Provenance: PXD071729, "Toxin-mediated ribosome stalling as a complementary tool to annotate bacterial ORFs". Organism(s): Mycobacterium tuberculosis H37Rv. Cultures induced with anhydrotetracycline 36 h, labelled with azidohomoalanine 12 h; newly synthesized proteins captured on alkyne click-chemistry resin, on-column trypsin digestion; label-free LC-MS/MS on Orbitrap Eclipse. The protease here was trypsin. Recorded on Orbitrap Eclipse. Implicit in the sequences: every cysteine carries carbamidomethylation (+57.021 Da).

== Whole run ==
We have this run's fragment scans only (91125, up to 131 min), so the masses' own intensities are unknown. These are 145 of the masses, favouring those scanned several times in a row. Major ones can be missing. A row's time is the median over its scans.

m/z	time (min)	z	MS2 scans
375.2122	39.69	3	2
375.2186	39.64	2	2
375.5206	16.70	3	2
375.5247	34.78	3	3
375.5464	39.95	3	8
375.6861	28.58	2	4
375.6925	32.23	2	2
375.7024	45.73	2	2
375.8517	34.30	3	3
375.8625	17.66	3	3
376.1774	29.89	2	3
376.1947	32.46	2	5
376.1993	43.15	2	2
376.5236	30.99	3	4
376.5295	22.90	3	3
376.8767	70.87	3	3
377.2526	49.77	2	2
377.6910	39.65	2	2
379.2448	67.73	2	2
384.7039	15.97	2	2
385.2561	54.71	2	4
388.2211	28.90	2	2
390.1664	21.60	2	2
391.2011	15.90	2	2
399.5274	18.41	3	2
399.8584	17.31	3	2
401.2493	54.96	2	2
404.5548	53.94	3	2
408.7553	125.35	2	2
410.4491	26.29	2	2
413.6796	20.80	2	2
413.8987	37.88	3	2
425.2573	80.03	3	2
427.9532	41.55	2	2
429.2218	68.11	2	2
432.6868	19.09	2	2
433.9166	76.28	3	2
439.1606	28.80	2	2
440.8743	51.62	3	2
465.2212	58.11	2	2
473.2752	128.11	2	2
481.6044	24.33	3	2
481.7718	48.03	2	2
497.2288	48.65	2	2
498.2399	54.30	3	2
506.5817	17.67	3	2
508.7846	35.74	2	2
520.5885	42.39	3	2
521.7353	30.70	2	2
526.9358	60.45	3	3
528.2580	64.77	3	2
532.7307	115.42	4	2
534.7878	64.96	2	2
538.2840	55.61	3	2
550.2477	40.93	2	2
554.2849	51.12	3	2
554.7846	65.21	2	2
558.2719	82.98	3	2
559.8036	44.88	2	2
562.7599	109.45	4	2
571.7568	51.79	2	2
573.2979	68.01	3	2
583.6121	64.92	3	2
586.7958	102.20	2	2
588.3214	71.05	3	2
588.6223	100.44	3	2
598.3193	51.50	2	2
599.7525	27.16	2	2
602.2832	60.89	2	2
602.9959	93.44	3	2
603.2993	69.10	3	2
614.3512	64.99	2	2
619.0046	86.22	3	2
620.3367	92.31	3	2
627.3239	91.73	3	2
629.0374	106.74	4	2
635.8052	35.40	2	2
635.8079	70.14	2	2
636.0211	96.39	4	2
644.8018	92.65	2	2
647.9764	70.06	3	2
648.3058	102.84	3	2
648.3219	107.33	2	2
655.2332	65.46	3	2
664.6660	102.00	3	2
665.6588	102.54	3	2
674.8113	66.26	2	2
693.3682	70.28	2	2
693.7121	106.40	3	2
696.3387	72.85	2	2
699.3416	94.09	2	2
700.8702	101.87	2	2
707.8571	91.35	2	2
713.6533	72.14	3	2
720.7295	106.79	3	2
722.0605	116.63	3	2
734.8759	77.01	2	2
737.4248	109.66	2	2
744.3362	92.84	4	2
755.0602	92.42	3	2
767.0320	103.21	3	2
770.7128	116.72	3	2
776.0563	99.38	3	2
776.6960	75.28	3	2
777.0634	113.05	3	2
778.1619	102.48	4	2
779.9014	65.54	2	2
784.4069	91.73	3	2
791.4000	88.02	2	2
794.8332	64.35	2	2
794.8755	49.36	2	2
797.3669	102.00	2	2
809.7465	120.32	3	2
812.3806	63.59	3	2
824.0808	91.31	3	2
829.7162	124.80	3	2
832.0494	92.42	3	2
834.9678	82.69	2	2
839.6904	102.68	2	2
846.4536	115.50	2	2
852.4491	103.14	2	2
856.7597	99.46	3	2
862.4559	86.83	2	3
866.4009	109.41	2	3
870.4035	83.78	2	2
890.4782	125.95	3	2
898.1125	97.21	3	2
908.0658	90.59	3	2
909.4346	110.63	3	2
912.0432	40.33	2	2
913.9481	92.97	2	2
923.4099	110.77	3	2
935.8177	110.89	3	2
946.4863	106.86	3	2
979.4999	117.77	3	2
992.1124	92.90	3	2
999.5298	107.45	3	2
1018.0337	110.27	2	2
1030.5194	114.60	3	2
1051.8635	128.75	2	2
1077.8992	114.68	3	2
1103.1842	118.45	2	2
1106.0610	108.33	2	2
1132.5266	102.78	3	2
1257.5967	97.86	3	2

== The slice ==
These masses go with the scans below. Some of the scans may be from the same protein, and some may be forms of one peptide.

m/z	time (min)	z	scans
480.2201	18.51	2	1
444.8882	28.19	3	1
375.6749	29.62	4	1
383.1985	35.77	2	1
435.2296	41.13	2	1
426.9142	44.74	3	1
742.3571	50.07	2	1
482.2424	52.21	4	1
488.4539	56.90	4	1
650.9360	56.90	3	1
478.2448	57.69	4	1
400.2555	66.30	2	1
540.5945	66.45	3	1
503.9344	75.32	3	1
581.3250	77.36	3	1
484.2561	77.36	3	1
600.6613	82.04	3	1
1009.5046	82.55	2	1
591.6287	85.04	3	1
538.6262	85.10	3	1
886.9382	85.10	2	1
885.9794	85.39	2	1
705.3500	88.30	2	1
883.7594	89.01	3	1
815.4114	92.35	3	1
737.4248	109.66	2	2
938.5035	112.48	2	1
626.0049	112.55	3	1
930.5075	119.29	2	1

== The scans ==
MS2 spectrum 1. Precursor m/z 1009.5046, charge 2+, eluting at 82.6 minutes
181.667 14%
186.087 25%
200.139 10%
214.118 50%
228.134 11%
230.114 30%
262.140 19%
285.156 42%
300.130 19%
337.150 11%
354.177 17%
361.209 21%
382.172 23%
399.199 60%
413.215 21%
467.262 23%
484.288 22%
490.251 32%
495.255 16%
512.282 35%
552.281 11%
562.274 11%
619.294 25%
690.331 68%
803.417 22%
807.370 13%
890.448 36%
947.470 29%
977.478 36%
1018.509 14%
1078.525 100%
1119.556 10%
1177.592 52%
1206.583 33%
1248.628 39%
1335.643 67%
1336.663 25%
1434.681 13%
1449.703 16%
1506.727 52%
Putative IDs:
#1 VNANIGNSAVTSSIAEEVDK, probability 0.99
Identified fragments:
262.140: y(2) +DK
361.209: y(3) +V
490.251: y(4) +E
619.294: y(5) +E
690.331: y(6) +A
803.417: y(7) +I
890.448: y(8) +S
977.478: y(9) +S
1078.525: y(10) +T
1177.592: y(11) +V
1248.628: y(12) +A
1449.703: y(14) +NS
1506.727: y(15) +G
214.118: b(2) +VN
285.156: b(3) +A
399.199: b(4) +N
512.282: b(5) +I
382.172: b(4)-NH3
495.255: b(5)-NH3
552.281: b(6)-NH3
484.288: a(5)
186.087: internal NA
200.139: internal NI-CO
228.134: internal NI
300.130: internal NAN
413.215: internal NANI

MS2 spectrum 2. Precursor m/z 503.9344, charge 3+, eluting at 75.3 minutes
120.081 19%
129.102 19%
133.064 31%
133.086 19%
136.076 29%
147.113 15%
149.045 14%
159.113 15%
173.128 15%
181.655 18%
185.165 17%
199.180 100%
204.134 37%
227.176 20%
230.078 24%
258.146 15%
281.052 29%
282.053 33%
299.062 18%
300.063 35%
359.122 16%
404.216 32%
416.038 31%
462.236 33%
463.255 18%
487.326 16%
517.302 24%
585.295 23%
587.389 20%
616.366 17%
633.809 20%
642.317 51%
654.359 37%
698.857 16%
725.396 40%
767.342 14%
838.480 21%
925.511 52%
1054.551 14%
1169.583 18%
Putative IDs:
#1 LLNDESLAHIAEGK, probability 0.99
Identified fragments:
147.113: y(1) +K
204.134: y(2) +G
404.216: y(4) +AE
517.302: y(5) +I
654.359: y(6) +H
725.396: y(7) +A
838.480: y(8) +L
925.511: y(9) +S
1054.551: y(10) +E
1169.583: y(11) +D
642.317: y(12)(2+) +N
698.857: y(13)(2+) +L
227.176: b(2) +LL
585.295: b(5) +NDE
129.102: y(1)-H2O
633.809: y(12)-NH3(2+)
199.180: a(2)
230.078: internal ND
359.122: internal NDE

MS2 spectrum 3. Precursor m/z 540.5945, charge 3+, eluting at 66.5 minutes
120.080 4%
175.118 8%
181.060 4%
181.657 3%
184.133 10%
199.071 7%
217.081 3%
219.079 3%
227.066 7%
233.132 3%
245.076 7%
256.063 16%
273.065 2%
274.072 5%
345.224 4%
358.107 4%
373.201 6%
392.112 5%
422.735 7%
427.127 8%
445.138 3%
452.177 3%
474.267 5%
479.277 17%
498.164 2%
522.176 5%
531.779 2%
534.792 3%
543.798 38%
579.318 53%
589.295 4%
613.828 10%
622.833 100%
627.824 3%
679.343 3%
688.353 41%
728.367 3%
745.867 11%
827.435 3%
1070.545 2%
Putative IDs:
#1 EDMSAELVRDEVAR, probability 0.99
Identified fragments:
175.118: y(1) +R
345.224: y(3) +VA
474.267: y(4) +E
589.295: y(5) +D
373.201: y(6)(2+) +R
422.735: y(7)(2+) +V
479.277: y(8)(2+) +L
543.798: y(9)(2+) +E
579.318: y(10)(2+) +A
622.833: y(11)(2+) +S
688.353: y(12)(2+) +M
745.867: y(13)(2+) +D
245.076: b(2) +ED
728.367: y(6)-NH3
827.435: y(7)-NH3
534.792: y(9)-H2O(2+)
613.828: y(11)-H2O(2+)
679.343: y(12)-H2O(2+)
227.066: b(2)-H2O
358.107: b(3)-H2O
445.138: b(4)-H2O
217.081: a(2)
219.079: internal MS

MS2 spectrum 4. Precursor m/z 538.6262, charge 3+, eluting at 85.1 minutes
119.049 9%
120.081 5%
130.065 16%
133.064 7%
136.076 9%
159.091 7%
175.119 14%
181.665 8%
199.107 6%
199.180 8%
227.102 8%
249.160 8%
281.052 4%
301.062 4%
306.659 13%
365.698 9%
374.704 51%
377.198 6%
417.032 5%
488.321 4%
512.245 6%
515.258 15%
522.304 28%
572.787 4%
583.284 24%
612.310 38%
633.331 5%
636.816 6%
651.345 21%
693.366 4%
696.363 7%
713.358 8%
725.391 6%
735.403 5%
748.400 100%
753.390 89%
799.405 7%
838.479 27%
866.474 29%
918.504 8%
Putative IDs:
#1 RPEEAIGLPETFVR, probability 0.99
Identified fragments:
175.119: y(1) +R
522.304: y(4) +TFV
651.345: y(5) +E
748.400: y(6) +P
374.704: y(6)(2+)
918.504: y(8) +GL
512.245: b(4)
583.284: b(5) +A
696.363: b(6) +I
753.390: b(7) +G
377.198: b(7)(2+)
866.474: b(8) +L
633.331: y(5)-H2O
365.698: y(6)-H2O(2+)
725.391: a(7)
838.479: a(8)
199.107: internal PE-CO
227.102: internal PE
120.081: Imm-F

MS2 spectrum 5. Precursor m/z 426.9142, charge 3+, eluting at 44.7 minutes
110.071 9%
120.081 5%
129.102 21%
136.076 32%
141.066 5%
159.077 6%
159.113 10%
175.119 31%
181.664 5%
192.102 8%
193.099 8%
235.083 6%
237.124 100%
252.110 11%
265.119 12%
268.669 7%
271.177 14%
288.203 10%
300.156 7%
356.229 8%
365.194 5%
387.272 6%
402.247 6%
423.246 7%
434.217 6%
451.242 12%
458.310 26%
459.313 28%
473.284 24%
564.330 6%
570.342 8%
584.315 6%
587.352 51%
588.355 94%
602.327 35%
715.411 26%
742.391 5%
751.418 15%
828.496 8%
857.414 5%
Putative IDs:
#1 AKNHLLEANLR, probability 0.99
Identified fragments:
175.119: y(1) +R
288.203: y(2) +L
402.247: y(3) +N
473.284: y(4) +A
602.327: y(5) +E
715.411: y(6) +L
828.496: y(7) +L
451.242: b(4)
564.330: b(5) +L
271.177: y(2)-NH3
584.315: y(5)-H2O
434.217: b(4)-NH3
423.246: a(4)
365.194: internal NHL
110.071: Imm-H

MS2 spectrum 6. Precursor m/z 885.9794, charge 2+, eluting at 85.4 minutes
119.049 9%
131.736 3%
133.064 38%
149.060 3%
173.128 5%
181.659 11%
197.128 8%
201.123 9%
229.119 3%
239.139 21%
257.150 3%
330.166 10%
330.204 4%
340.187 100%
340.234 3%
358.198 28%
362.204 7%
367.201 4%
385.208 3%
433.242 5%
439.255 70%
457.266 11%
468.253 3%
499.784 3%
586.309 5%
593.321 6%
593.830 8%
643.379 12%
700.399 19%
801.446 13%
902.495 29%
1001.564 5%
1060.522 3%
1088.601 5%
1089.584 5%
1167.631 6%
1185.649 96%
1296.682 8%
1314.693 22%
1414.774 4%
Putative IDs:
#1 [+42.0106]-TITVEPSVTTGPIAGSAK, probability 0.99
Identified fragments:
362.204: y(4)
433.242: y(5) +A
643.379: y(7) +PI
700.399: y(8) +G
801.446: y(9) +T
902.495: y(10) +T
1001.564: y(11) +V
1088.601: y(12) +S
1185.649: y(13) +P
1314.693: y(14) +E
257.150: b(2) +[+42.0106]-TI
358.198: b(3) +T
457.266: b(4) +V
586.309: b(5) +E
201.123: y(2)-NH3
1167.631: y(13)-H2O
1296.682: y(14)-H2O
239.139: b(2)-H2O
340.187: b(3)-H2O
439.255: b(4)-H2O
330.204: a(3)
229.119: internal VE
330.166: internal TVE
385.208: internal PSVT

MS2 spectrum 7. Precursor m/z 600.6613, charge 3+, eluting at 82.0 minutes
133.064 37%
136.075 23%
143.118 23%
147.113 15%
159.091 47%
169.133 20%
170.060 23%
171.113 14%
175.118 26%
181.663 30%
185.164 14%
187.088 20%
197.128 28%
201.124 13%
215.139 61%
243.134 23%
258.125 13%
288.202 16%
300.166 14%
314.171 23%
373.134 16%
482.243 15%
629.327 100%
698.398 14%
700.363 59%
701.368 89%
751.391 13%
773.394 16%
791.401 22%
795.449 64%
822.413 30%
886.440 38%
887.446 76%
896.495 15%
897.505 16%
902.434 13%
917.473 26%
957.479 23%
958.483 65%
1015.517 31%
Putative IDs:
#1 LSGLAGEYITPVPAQQR, probability 0.90
Identified fragments:
175.118: y(1) +R
300.166: y(5)(2+)
698.398: y(6) +V
795.449: y(7) +P
896.495: y(8) +T
201.124: b(2) +LS
791.401: b(8)
773.394: b(8)-H2O
136.075: Imm-Y
897.505: y(8) iso1
Another precursor seems to contribute: ELAWAPDEIR (2+), giving b(2) 243.134, y(2) 288.202, b(3) 314.171, y(5) 629.327, y(6) 700.363, y(7) 886.440, y(8) 957.479

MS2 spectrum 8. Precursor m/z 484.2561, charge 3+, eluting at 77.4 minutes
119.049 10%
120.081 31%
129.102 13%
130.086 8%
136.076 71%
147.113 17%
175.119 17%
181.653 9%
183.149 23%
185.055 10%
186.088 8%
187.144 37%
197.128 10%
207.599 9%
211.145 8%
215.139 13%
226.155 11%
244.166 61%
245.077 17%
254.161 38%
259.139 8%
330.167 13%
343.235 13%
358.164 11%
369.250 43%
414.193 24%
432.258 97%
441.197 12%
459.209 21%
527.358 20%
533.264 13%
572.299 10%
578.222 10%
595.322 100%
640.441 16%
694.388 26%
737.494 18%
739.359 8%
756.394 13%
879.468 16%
Putative IDs:
#1 TLDEIGQVYGVTR, probability 0.99
Identified fragments:
175.119: y(1) +R
432.258: y(4) +GVT
595.322: y(5) +Y
694.388: y(6) +V
879.468: y(8) +GQ
215.139: b(2) +TL
330.167: b(3) +D
459.209: b(4) +E
572.299: b(5) +I
259.139: y(2)-NH3
197.128: b(2)-H2O
441.197: b(4)-H2O
739.359: b(7)-H2O
187.144: a(2)
186.088: internal GQ
245.077: internal DE
358.164: internal LDE
136.076: Imm-Y

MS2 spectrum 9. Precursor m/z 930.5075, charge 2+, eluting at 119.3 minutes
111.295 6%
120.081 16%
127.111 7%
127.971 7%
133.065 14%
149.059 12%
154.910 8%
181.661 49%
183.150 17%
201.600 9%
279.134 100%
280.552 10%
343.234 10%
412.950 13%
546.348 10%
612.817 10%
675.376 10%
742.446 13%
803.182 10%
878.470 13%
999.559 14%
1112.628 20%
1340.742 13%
Putative IDs:
#1 GMAFLDLIQEGNLGLIR, probability 0.90
Identified fragments:
742.446: y(7)
999.559: y(9) +QE
1112.628: y(10) +I
1340.742: y(12) +DL
120.081: Imm-F

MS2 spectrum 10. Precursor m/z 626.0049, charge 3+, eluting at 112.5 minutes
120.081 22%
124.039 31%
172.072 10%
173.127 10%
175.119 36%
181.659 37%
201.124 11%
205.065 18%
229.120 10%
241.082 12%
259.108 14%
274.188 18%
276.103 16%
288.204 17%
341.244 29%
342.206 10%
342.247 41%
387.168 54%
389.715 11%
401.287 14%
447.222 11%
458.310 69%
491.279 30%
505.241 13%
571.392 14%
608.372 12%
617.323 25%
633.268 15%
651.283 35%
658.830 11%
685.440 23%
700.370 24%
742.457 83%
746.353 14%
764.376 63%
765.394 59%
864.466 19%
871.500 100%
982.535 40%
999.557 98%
Putative IDs:
#1 GM[+15.9949]AFLDLIQEGNLGLIR, probability 0.99
Identified fragments:
175.119: y(1) +R
288.204: y(2) +I
401.287: y(3) +L
458.310: y(4) +G
571.392: y(5) +L
685.440: y(6) +N
742.457: y(7) +G
871.500: y(8) +E
999.557: y(9) +Q
205.065: b(2) +GM[+15.9949]
276.103: b(3) +A
651.283: b(6) +FLD
764.376: b(7) +L
982.535: y(9)-NH3
491.279: y(9)-H2O(2+)
633.268: b(6)-H2O
700.370: b(7)-CH4SO
746.353: b(7)-H2O
172.072: internal GN
201.124: internal LD-CO
229.120: internal LD
342.206: internal LDL
447.222: internal AFLD
120.081: Imm-F

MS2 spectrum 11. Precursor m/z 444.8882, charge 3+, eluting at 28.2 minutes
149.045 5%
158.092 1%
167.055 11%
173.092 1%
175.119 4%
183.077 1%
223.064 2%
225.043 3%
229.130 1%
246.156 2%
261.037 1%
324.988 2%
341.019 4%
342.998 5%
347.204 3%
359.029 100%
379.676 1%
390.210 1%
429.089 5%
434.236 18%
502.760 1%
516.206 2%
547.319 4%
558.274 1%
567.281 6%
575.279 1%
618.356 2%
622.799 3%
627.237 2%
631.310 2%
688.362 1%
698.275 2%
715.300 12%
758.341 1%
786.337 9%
Putative IDs:
#1 AQERDDALSTAR, probability 0.99
Identified fragments:
175.119: y(1) +R
246.156: y(2) +A
347.204: y(3) +T
434.236: y(4) +S
547.319: y(5) +L
618.356: y(6) +A
502.760: y(9)(2+) +RDD
567.281: y(10)(2+) +E
631.310: y(11)(2+) +Q
715.300: b(6)
786.337: b(7) +A
158.092: y(1)-NH3
229.130: y(2)-NH3
558.274: y(10)-H2O(2+)
622.799: y(11)-NH3(2+)
183.077: b(2)-NH3
698.275: b(6)-NH3
758.341: a(7)
516.206: internal ERDD

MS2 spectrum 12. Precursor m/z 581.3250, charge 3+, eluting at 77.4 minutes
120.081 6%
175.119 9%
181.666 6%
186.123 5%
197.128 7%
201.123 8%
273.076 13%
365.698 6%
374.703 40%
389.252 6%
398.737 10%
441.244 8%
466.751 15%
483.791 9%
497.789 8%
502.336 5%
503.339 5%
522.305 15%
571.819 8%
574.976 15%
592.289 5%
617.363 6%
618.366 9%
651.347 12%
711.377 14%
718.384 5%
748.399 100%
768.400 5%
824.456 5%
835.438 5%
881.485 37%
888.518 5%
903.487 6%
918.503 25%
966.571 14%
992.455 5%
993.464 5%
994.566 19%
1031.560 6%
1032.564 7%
Compared with scan 4, the neutral mass is about 128.10 Da heavier. Shared peaks include scan 4's y(1), y(4), y(5), y(6), y(6)(2+) and y(8). Moved by the same mass, divided by the ion's charge: that scan's b(5) to 711.377 (b(6) here), b(6) to 824.456 (b(7) here), b(7) to 881.485 (b(8) here), b(7)(2+) to 441.244 (b(8)(2+) here), b(8) to 994.566 (b(9) here).
Putative IDs:
#1 KRPEEAIGLPETFVR, probability 0.99
Identified fragments:
175.119: y(1) +R
522.305: y(4) +TFV
651.347: y(5) +E
748.399: y(6) +P
374.703: y(6)(2+)
918.503: y(8) +GL
711.377: b(6)
824.456: b(7) +I
881.485: b(8) +G
441.244: b(8)(2+)
994.566: b(9) +L
497.789: b(9)(2+)
365.698: y(6)-H2O(2+)
966.571: a(9)
120.081: Imm-F

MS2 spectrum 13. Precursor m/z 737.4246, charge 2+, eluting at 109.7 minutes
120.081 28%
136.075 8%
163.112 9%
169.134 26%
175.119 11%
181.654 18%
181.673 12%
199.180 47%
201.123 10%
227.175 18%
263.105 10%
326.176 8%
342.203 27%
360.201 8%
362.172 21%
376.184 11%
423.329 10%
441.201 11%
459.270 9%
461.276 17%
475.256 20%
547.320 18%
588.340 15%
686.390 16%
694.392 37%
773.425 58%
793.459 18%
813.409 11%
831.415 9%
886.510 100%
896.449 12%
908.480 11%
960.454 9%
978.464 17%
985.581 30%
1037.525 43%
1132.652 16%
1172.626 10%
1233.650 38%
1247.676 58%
Putative IDs:
#1 LIDFVLSNLVNAR, probability 0.99
Identified fragments:
175.119: y(1) +R
360.201: y(3) +NA
459.270: y(4) +V
686.390: y(6) +NL
773.425: y(7) +S
886.510: y(8) +L
985.581: y(9) +V
1132.652: y(10) +F
1247.676: y(11) +D
227.175: b(2) +LI
342.203: b(3) +D
588.340: b(5) +FV
199.180: a(2)
201.123: internal LS
263.105: internal DF
362.172: internal DFV
376.184: internal IDF
475.256: internal IDFV
120.081: Imm-F

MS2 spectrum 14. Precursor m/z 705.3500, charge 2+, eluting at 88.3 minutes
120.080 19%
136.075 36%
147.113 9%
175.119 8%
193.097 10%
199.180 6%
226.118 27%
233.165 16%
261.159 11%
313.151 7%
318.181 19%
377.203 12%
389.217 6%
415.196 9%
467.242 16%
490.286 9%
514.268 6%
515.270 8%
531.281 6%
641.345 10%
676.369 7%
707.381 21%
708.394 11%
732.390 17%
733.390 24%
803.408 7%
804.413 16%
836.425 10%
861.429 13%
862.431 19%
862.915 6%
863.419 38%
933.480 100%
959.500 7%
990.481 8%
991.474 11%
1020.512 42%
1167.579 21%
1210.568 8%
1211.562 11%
Putative IDs: not identified
Some peaks fit a peptide that may have been co-isolated: LFGAPPGYVGYEEGGQLTEK (3+), giving y(1) 147.113, b(2) 261.159, b(3) 318.181, y(3) 377.203, b(4) 389.217, y(4) 490.286, y(7) 732.390, b(8) 803.408, y(8) 861.429, b(10) 959.500

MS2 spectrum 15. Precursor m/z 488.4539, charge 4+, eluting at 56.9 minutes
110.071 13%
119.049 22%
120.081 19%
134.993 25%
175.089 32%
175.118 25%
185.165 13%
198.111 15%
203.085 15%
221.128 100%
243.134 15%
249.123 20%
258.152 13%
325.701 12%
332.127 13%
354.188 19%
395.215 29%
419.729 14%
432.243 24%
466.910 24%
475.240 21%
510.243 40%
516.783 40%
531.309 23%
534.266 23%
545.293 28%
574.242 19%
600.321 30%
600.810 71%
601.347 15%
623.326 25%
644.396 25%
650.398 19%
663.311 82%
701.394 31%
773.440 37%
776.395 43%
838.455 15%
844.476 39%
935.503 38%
Putative IDs:
#1 TFVGEMDDEEADHHYR, probability 0.90
Identified fragments:
175.118: y(1) +R
475.240: y(3) +HY
249.123: b(2) +TF
534.266: b(5) +VGE
221.128: a(2)
110.071: Imm-H
120.081: Imm-F
Another precursor seems to contribute: MAELVGVEK (2+), giving b(2) 203.085, b(3) 332.127, y(4) 432.243, y(6) 644.396, y(7) 773.440, y(8) 844.476

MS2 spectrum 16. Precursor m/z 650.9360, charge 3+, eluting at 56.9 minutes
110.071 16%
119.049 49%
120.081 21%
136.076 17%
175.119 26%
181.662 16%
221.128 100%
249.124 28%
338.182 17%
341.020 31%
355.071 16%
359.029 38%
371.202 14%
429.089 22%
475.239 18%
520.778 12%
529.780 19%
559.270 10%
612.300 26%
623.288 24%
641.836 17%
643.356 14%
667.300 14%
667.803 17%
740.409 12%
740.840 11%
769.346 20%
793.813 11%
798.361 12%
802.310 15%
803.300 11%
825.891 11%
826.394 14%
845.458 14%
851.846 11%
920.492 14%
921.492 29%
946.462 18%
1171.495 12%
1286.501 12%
Same neutral mass as scan 15, in a different charge state and at about the same time. Recurring here: scan 15's b(2), y(1) and y(3).
Putative IDs:
#1 TFVGEMDDEEADHHYR, probability 0.99
Identified fragments:
175.119: y(1) +R
338.182: y(2) +Y
475.239: y(3) +H
612.300: y(4) +H
798.361: y(6) +AD
1171.495: y(9) +DEE
1286.501: y(10) +D
802.310: y(13)(2+) +GEM
851.846: y(14)(2+) +V
249.124: b(2) +TF
221.128: a(2)
110.071: Imm-H
120.081: Imm-F
136.076: Imm-Y

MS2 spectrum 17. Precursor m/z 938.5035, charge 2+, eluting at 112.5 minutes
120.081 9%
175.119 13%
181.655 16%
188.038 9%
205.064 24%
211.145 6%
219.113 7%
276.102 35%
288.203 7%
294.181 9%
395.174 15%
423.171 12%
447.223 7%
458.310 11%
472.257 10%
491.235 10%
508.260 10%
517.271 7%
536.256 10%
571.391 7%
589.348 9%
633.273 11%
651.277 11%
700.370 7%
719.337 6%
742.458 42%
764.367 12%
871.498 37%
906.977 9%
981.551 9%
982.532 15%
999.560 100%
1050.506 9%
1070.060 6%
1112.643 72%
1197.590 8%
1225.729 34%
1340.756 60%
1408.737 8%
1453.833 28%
The same neutral mass as scan 10, at another charge and at about the same time. Shared peaks include that scan's b(7), y(1), y(2), y(4), y(5), y(7), y(8) and y(9).
Putative IDs:
#1 GM[+15.9949]AFLDLIQEGNLGLIR, probability 0.99
Identified fragments:
175.119: y(1) +R
288.203: y(2) +I
458.310: y(4) +GL
571.391: y(5) +L
742.458: y(7) +GN
871.498: y(8) +E
999.560: y(9) +Q
1112.643: y(10) +I
1225.729: y(11) +L
1340.756: y(12) +D
1453.833: y(13) +L
205.064: b(2) +GM[+15.9949]
276.102: b(3) +A
423.171: b(4) +F
536.256: b(5) +L
651.277: b(6) +D
764.367: b(7) +L
981.551: y(9)-H2O
982.532: y(9)-NH3
472.257: b(5)-CH4SO
633.273: b(6)-H2O
700.370: b(7)-CH4SO
395.174: a(4)
508.260: a(5)
219.113: internal AF
447.223: internal AFLD
120.081: Imm-F

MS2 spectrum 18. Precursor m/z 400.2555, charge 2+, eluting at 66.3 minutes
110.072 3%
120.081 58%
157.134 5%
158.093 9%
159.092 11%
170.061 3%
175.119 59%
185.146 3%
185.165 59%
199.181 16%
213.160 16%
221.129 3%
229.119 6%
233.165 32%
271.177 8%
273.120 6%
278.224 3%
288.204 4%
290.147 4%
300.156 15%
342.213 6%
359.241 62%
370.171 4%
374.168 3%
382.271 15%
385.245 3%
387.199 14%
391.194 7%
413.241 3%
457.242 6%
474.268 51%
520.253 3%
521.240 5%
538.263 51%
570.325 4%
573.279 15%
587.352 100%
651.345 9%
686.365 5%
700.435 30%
Putative IDs:
#1 VLIDAIR, probability 0.95
Identified fragments:
175.119: y(1) +R
288.204: y(2) +I
359.241: y(3) +A
474.268: y(4) +D
587.352: y(5) +I
700.435: y(6) +L
213.160: b(2) +VL
158.093: y(1)-NH3
271.177: y(2)-NH3
342.213: y(3)-NH3
457.242: y(4)-NH3
570.325: y(5)-NH3
185.165: a(2)
229.119: internal ID
300.156: internal IDA
413.241: internal LIDA

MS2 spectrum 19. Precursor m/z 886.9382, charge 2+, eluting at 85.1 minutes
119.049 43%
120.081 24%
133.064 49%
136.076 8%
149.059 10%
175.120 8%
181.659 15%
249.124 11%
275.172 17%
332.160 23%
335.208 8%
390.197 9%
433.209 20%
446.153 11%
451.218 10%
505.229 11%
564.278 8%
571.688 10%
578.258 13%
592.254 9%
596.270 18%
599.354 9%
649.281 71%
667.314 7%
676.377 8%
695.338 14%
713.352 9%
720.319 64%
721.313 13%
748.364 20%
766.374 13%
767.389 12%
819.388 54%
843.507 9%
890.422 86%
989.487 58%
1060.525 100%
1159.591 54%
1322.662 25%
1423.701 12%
Putative IDs:
#1 TTFTYVAVAVAGSDDQK, probability 0.99
Identified fragments:
275.172: y(2) +QK
390.197: y(3) +D
505.229: y(4) +D
592.254: y(5) +S
649.281: y(6) +G
720.319: y(7) +A
819.388: y(8) +V
890.422: y(9) +A
989.487: y(10) +V
1060.525: y(11) +A
1159.591: y(12) +V
1322.662: y(13) +Y
1423.701: y(14) +T
451.218: b(4)
713.352: b(6) +YV
332.160: b(3)-H2O
433.209: b(4)-H2O
596.270: b(5)-H2O
695.338: b(6)-H2O
766.374: b(7)-H2O
249.124: internal TF
446.153: internal SDDQ
120.081: Imm-F
136.076: Imm-Y

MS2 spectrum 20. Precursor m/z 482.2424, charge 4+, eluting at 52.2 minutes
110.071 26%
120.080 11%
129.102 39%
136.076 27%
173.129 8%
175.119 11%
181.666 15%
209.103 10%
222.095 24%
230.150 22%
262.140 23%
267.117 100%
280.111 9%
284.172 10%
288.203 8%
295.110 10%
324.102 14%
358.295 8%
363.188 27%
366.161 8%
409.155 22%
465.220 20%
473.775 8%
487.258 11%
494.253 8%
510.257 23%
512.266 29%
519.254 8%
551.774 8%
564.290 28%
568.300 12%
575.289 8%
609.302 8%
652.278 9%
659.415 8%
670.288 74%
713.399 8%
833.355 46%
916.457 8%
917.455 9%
Putative IDs:
#1 AHGAQVM[+15.9949]IEGPGHIPMHK, probability 0.90
Identified fragments:
284.172: y(2) +HK
512.266: y(4) +PM
487.258: y(9)(2+)
551.774: y(10)(2+) +E
209.103: b(2) +AH
465.220: b(5) +GAQ
564.290: b(6) +V
129.102: y(1)-H2O
494.253: y(4)-H2O
110.071: Imm-H
Another precursor seems to contribute: MYCFTKD (2+), giving y(2) 262.140, b(2) 295.110, y(3) 363.188, y(4) 510.257, y(5) 670.288, y(6) 833.355

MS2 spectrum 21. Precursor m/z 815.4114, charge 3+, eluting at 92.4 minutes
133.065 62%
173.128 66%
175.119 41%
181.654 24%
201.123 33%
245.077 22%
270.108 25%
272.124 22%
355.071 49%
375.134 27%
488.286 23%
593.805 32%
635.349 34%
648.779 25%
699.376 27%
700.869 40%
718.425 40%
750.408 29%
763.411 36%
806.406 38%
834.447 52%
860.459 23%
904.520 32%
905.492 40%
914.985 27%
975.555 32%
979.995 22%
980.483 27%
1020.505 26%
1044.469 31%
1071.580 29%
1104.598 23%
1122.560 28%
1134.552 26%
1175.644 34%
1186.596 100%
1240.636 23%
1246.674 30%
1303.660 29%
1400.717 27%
Putative IDs:
#1 SLGDGLRPGSIADANDAAQFAELR, probability 0.90
Identified fragments:
175.119: y(1) +R
488.286: y(4) +AEL
635.349: y(5) +F
763.411: y(6) +Q
834.447: y(7) +A
905.492: y(8) +A
1020.505: y(9) +D
1134.552: y(10) +N
1122.560: y(22)(2+)
201.123: b(2) +SL
699.376: b(7)
173.128: a(2)

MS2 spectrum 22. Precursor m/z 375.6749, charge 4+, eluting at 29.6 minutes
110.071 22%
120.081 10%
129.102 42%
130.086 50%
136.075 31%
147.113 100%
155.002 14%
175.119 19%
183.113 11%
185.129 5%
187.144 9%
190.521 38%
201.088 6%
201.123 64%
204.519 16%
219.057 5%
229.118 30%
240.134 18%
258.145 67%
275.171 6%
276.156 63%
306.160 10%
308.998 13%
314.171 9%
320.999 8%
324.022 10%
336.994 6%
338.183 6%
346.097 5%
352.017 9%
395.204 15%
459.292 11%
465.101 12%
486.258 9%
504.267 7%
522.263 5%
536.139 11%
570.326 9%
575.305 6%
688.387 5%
Putative IDs:
#1 SAHNFQHEGPGYR, probability 0.90
Identified fragments:
175.119: y(1) +R
338.183: y(2) +Y
395.204: y(3) +G
110.071: Imm-H
120.081: Imm-F
136.075: Imm-Y

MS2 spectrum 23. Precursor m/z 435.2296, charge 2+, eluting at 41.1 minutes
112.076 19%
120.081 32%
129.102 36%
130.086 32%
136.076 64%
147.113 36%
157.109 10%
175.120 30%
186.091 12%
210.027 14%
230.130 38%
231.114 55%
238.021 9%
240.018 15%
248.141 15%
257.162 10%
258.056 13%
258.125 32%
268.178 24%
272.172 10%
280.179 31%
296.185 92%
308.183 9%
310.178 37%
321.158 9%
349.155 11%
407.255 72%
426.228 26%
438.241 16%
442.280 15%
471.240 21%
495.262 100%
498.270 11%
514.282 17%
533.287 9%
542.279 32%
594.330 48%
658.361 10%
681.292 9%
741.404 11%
Putative IDs:
#1 QFVGGAYK, probability 0.99
Identified fragments:
147.113: y(1) +K
310.178: y(2) +Y
438.241: y(4) +GA
495.262: y(5) +G
594.330: y(6) +V
741.404: y(7) +F
129.102: y(1)-H2O
130.086: y(1)-NH3
258.125: b(2)-H2O
471.240: b(5)-H2O
542.279: b(6)-H2O
248.141: a(2)
426.228: precursor-H2O(2+)
186.091: internal GGA
349.155: internal GGAY
120.081: Imm-F
136.076: Imm-Y

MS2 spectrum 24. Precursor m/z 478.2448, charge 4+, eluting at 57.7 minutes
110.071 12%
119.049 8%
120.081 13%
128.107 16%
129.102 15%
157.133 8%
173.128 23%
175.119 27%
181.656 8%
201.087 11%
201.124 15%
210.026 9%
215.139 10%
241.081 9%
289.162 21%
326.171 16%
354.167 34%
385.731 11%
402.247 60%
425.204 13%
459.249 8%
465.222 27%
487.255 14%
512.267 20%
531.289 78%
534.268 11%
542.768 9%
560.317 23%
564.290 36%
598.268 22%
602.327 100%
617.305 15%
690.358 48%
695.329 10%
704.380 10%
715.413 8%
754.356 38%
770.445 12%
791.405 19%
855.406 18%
Compared with scan 20, this peptide measures about 15.99 Da lighter. The peaks in common include scan 20's b(5), b(6), y(4) and y(9)(2+).
Putative IDs:
#1 AHGAQVMIEGPGHIPMHK, probability 0.90
Identified fragments:
512.267: y(4)
487.255: y(9)(2+)
465.222: b(5)
564.290: b(6) +V
695.329: b(7) +M
129.102: y(1)-H2O
542.768: y(10)-H2O(2+)
110.071: Imm-H

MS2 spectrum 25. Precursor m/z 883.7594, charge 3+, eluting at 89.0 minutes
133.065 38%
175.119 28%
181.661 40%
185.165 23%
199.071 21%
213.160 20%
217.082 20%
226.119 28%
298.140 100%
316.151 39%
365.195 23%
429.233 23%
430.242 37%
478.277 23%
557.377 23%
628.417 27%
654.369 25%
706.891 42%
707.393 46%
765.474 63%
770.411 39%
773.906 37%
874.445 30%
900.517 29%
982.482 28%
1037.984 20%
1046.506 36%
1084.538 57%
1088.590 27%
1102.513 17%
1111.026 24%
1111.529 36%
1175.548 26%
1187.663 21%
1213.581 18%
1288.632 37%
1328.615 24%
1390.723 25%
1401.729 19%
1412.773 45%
Putative IDs:
#1 DTVIEQCEQGVDYM[+15.9949]TVHAGVLLR, probability 0.99
Identified fragments:
175.119: y(1) +R
557.377: y(5)
628.417: y(6) +A
765.474: y(7) +H
1390.723: y(12)
773.906: y(14)(2+) +GV
982.482: y(17)(2+) +CEQ
1046.506: y(18)(2+) +Q
1111.026: y(19)(2+) +E
217.082: b(2) +DT
316.151: b(3) +V
429.233: b(4) +I
1037.984: y(18)-NH3(2+)
1102.513: y(19)-NH3(2+)
199.071: b(2)-H2O
298.140: b(3)-H2O
185.165: internal VI-CO
213.160: internal VI
365.195: internal VHAG
1111.529: y(19)(2+) iso1

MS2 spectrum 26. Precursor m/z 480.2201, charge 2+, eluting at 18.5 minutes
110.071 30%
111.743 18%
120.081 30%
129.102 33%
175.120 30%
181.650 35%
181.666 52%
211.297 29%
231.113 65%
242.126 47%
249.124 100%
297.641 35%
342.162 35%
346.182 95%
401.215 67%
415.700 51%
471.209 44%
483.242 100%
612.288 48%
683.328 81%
Putative IDs:
#1 EFAEHGNR, probability 0.99
Identified fragments:
175.120: y(1) +R
346.182: y(3) +GN
483.242: y(4) +H
242.126: y(4)(2+)
612.288: y(5) +E
683.328: y(6) +A
342.162: y(6)(2+)
415.700: y(7)(2+) +F
297.641: y(5)-H2O(2+)
249.124: a(2)
471.209: precursor-H2O(2+)
110.071: Imm-H
120.081: Imm-F

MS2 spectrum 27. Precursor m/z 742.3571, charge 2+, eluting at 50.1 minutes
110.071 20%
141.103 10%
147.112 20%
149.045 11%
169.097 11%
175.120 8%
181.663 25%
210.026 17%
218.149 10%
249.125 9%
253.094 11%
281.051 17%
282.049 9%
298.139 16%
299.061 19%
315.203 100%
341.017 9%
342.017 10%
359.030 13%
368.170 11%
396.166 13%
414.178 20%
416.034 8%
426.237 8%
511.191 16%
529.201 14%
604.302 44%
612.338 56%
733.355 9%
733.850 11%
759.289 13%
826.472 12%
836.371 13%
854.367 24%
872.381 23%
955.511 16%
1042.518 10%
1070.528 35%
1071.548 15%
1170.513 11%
Putative IDs:
#1 EFHDETLPAEPAK, probability 0.99
Identified fragments:
147.112: y(1) +K
218.149: y(2) +A
315.203: y(3) +P
612.338: y(6) +PAE
826.472: y(8) +TL
955.511: y(9) +E
1070.528: y(10) +D
604.302: y(11)(2+) +H
414.178: b(3) +EFH
529.201: b(4) +D
759.289: b(6) +ET
872.381: b(7) +L
426.237: y(4)-H2O
396.166: b(3)-H2O
511.191: b(4)-H2O
854.367: b(7)-H2O
249.125: a(2)
733.355: precursor-H2O(2+)
733.850: precursor-NH3(2+)
141.103: internal PA-CO
169.097: internal PA
253.094: internal HD
298.139: internal PAE
110.071: Imm-H

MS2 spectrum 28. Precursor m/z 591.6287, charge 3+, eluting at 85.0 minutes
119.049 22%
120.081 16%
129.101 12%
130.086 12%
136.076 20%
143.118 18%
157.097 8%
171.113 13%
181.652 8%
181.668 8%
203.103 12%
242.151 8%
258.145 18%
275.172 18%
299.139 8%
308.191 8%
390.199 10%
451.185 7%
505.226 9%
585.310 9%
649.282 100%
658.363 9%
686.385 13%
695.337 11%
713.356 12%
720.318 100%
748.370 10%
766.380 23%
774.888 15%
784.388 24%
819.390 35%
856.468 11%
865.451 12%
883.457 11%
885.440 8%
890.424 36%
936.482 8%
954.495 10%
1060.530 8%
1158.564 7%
The same neutral mass as scan 19, at another charge and at about the same time. Shared peaks include that scan's y(2), y(3), y(4), y(6), y(7), y(8), y(9) and y(11).
Putative IDs:
#1 TTFTYVAVAVAGSDDQK, probability 0.99
Identified fragments:
275.172: y(2) +QK
390.199: y(3) +D
505.226: y(4) +D
649.282: y(6) +GS
720.318: y(7) +A
819.390: y(8) +V
890.424: y(9) +A
1060.530: y(11) +AV
203.103: b(2) +TT
713.356: b(6)
784.388: b(7) +A
883.457: b(8) +V
954.495: b(9) +A
129.101: y(1)-H2O
130.086: y(1)-NH3
258.145: y(2)-NH3
695.337: b(6)-H2O
766.380: b(7)-H2O
865.451: b(8)-H2O
936.482: b(9)-H2O
143.118: internal VA-CO
171.113: internal VA
242.151: internal AVA
120.081: Imm-F
136.076: Imm-Y

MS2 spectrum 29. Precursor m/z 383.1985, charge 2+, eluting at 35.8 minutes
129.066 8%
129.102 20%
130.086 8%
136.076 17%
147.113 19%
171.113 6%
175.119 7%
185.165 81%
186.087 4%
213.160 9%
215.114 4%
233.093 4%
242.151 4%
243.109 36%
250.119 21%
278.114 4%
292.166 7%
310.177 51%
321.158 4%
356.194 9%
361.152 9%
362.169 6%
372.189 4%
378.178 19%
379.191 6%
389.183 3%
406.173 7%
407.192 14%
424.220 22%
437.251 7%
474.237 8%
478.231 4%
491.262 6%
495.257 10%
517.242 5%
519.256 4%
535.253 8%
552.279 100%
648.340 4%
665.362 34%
Putative IDs:
#1 GGVDVYR, probability 0.90
Identified fragments:
175.119: y(1) +R
437.251: y(3) +VY
552.279: y(4) +D
321.158: y(2)-NH3
535.253: y(4)-NH3
136.076: Imm-Y

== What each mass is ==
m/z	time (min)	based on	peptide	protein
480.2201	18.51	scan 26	EFAEHGNR	thiC
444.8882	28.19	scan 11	AQERDDALSTAR	thiC
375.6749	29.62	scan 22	SAHNFQHEGPGYR	Rv1498c (or a close relative)
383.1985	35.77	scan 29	GGVDVYR	ER-bound oxygenase mpaB/mpaB'/Rubber oxygenase catalytic domain-containing protein (O53682)
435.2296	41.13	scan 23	QFVGGAYK	Rv1498c (or a close relative)
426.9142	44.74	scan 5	AKNHLLEANLR	sigA
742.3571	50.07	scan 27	EFHDETLPAEPAK	thiC
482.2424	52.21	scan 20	AHGAQVM[+15.9949]IEGPGHIPMHK	thiC
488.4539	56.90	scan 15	TFVGEMDDEEADHHYR	ER-bound oxygenase mpaB/mpaB'/Rubber oxygenase catalytic domain-containing protein (O53682)
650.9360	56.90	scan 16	TFVGEMDDEEADHHYR	ER-bound oxygenase mpaB/mpaB'/Rubber oxygenase catalytic domain-containing protein (O53682)
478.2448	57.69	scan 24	AHGAQVMIEGPGHIPMHK	thiC
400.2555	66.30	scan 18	VLIDAIR	glgC
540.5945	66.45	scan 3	EDMSAELVRDEVAR	thiC
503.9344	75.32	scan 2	LLNDESLAHIAEGK	Rv1498c (or a close relative)
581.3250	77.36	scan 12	KRPEEAIGLPETFVR	Rv1498c (or a close relative)
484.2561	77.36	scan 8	TLDEIGQVYGVTR	sigA
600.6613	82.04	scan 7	LSGLAGEYITPVPAQQR	glgC
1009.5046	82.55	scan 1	VNANIGNSAVTSSIAEEVDK	thiC
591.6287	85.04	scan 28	TTFTYVAVAVAGSDDQK	ER-bound oxygenase mpaB/mpaB'/Rubber oxygenase catalytic domain-containing protein (O53682)
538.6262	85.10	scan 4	RPEEAIGLPETFVR	Rv1498c (or a close relative)
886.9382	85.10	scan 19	TTFTYVAVAVAGSDDQK	ER-bound oxygenase mpaB/mpaB'/Rubber oxygenase catalytic domain-containing protein (O53682)
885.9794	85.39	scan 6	[+42.0106]-TITVEPSVTTGPIAGSAK	thiC
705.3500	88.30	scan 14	unknown	-
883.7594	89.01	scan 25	DTVIEQCEQGVDYM[+15.9949]TVHAGVLLR	thiC
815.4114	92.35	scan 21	SLGDGLRPGSIADANDAAQFAELR	thiC
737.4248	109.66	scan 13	LIDFVLSNLVNAR	glgC
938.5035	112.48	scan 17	GM[+15.9949]AFLDLIQEGNLGLIR	sigA
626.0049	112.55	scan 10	GM[+15.9949]AFLDLIQEGNLGLIR	sigA
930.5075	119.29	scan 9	GMAFLDLIQEGNLGLIR	sigA

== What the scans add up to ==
- Scans 1, 3, 6, 11, 20, 21, 24, 25, 26 and 27: 9 peptides of Phosphomethylpyrimidine synthase (thiC, P9WG79). These scans cover residues 2-19, 103-116, 143-162, 224-246, 298-321, 332-349, 440-451, 471-483 and 533-540 of its 547 residues.
- Scans 2, 4, 12, 22 and 23: 5 peptides of Uncharacterised methyltransferase Rv1498c (Rv1498c, P9WLW9). These scans cover residues 36-43, 185-211 and 216-230 of its 269 residues. Each could also come from a close relative.
- Scans 5, 8, 9, 10 and 17: 3 peptides of RNA polymerase sigma factor SigA (sigA, P9WGI1). These scans cover residues 291-301, 314-330 and 488-500 of its 528 residues.
- Scans 7, 13 and 18: 3 peptides of Glucose-1-phosphate adenylyltransferase (glgC, P9WN43). These scans cover residues 40-52, 77-93 and 207-213 of its 404 residues.
- Scans 15, 16, 19, 28 and 29: 3 peptides of ER-bound oxygenase mpaB/mpaB'/Rubber oxygenase catalytic domain-containing protein (Rv0276, O53682). These scans cover residues 88-104 and 146-168 of its 306 residues.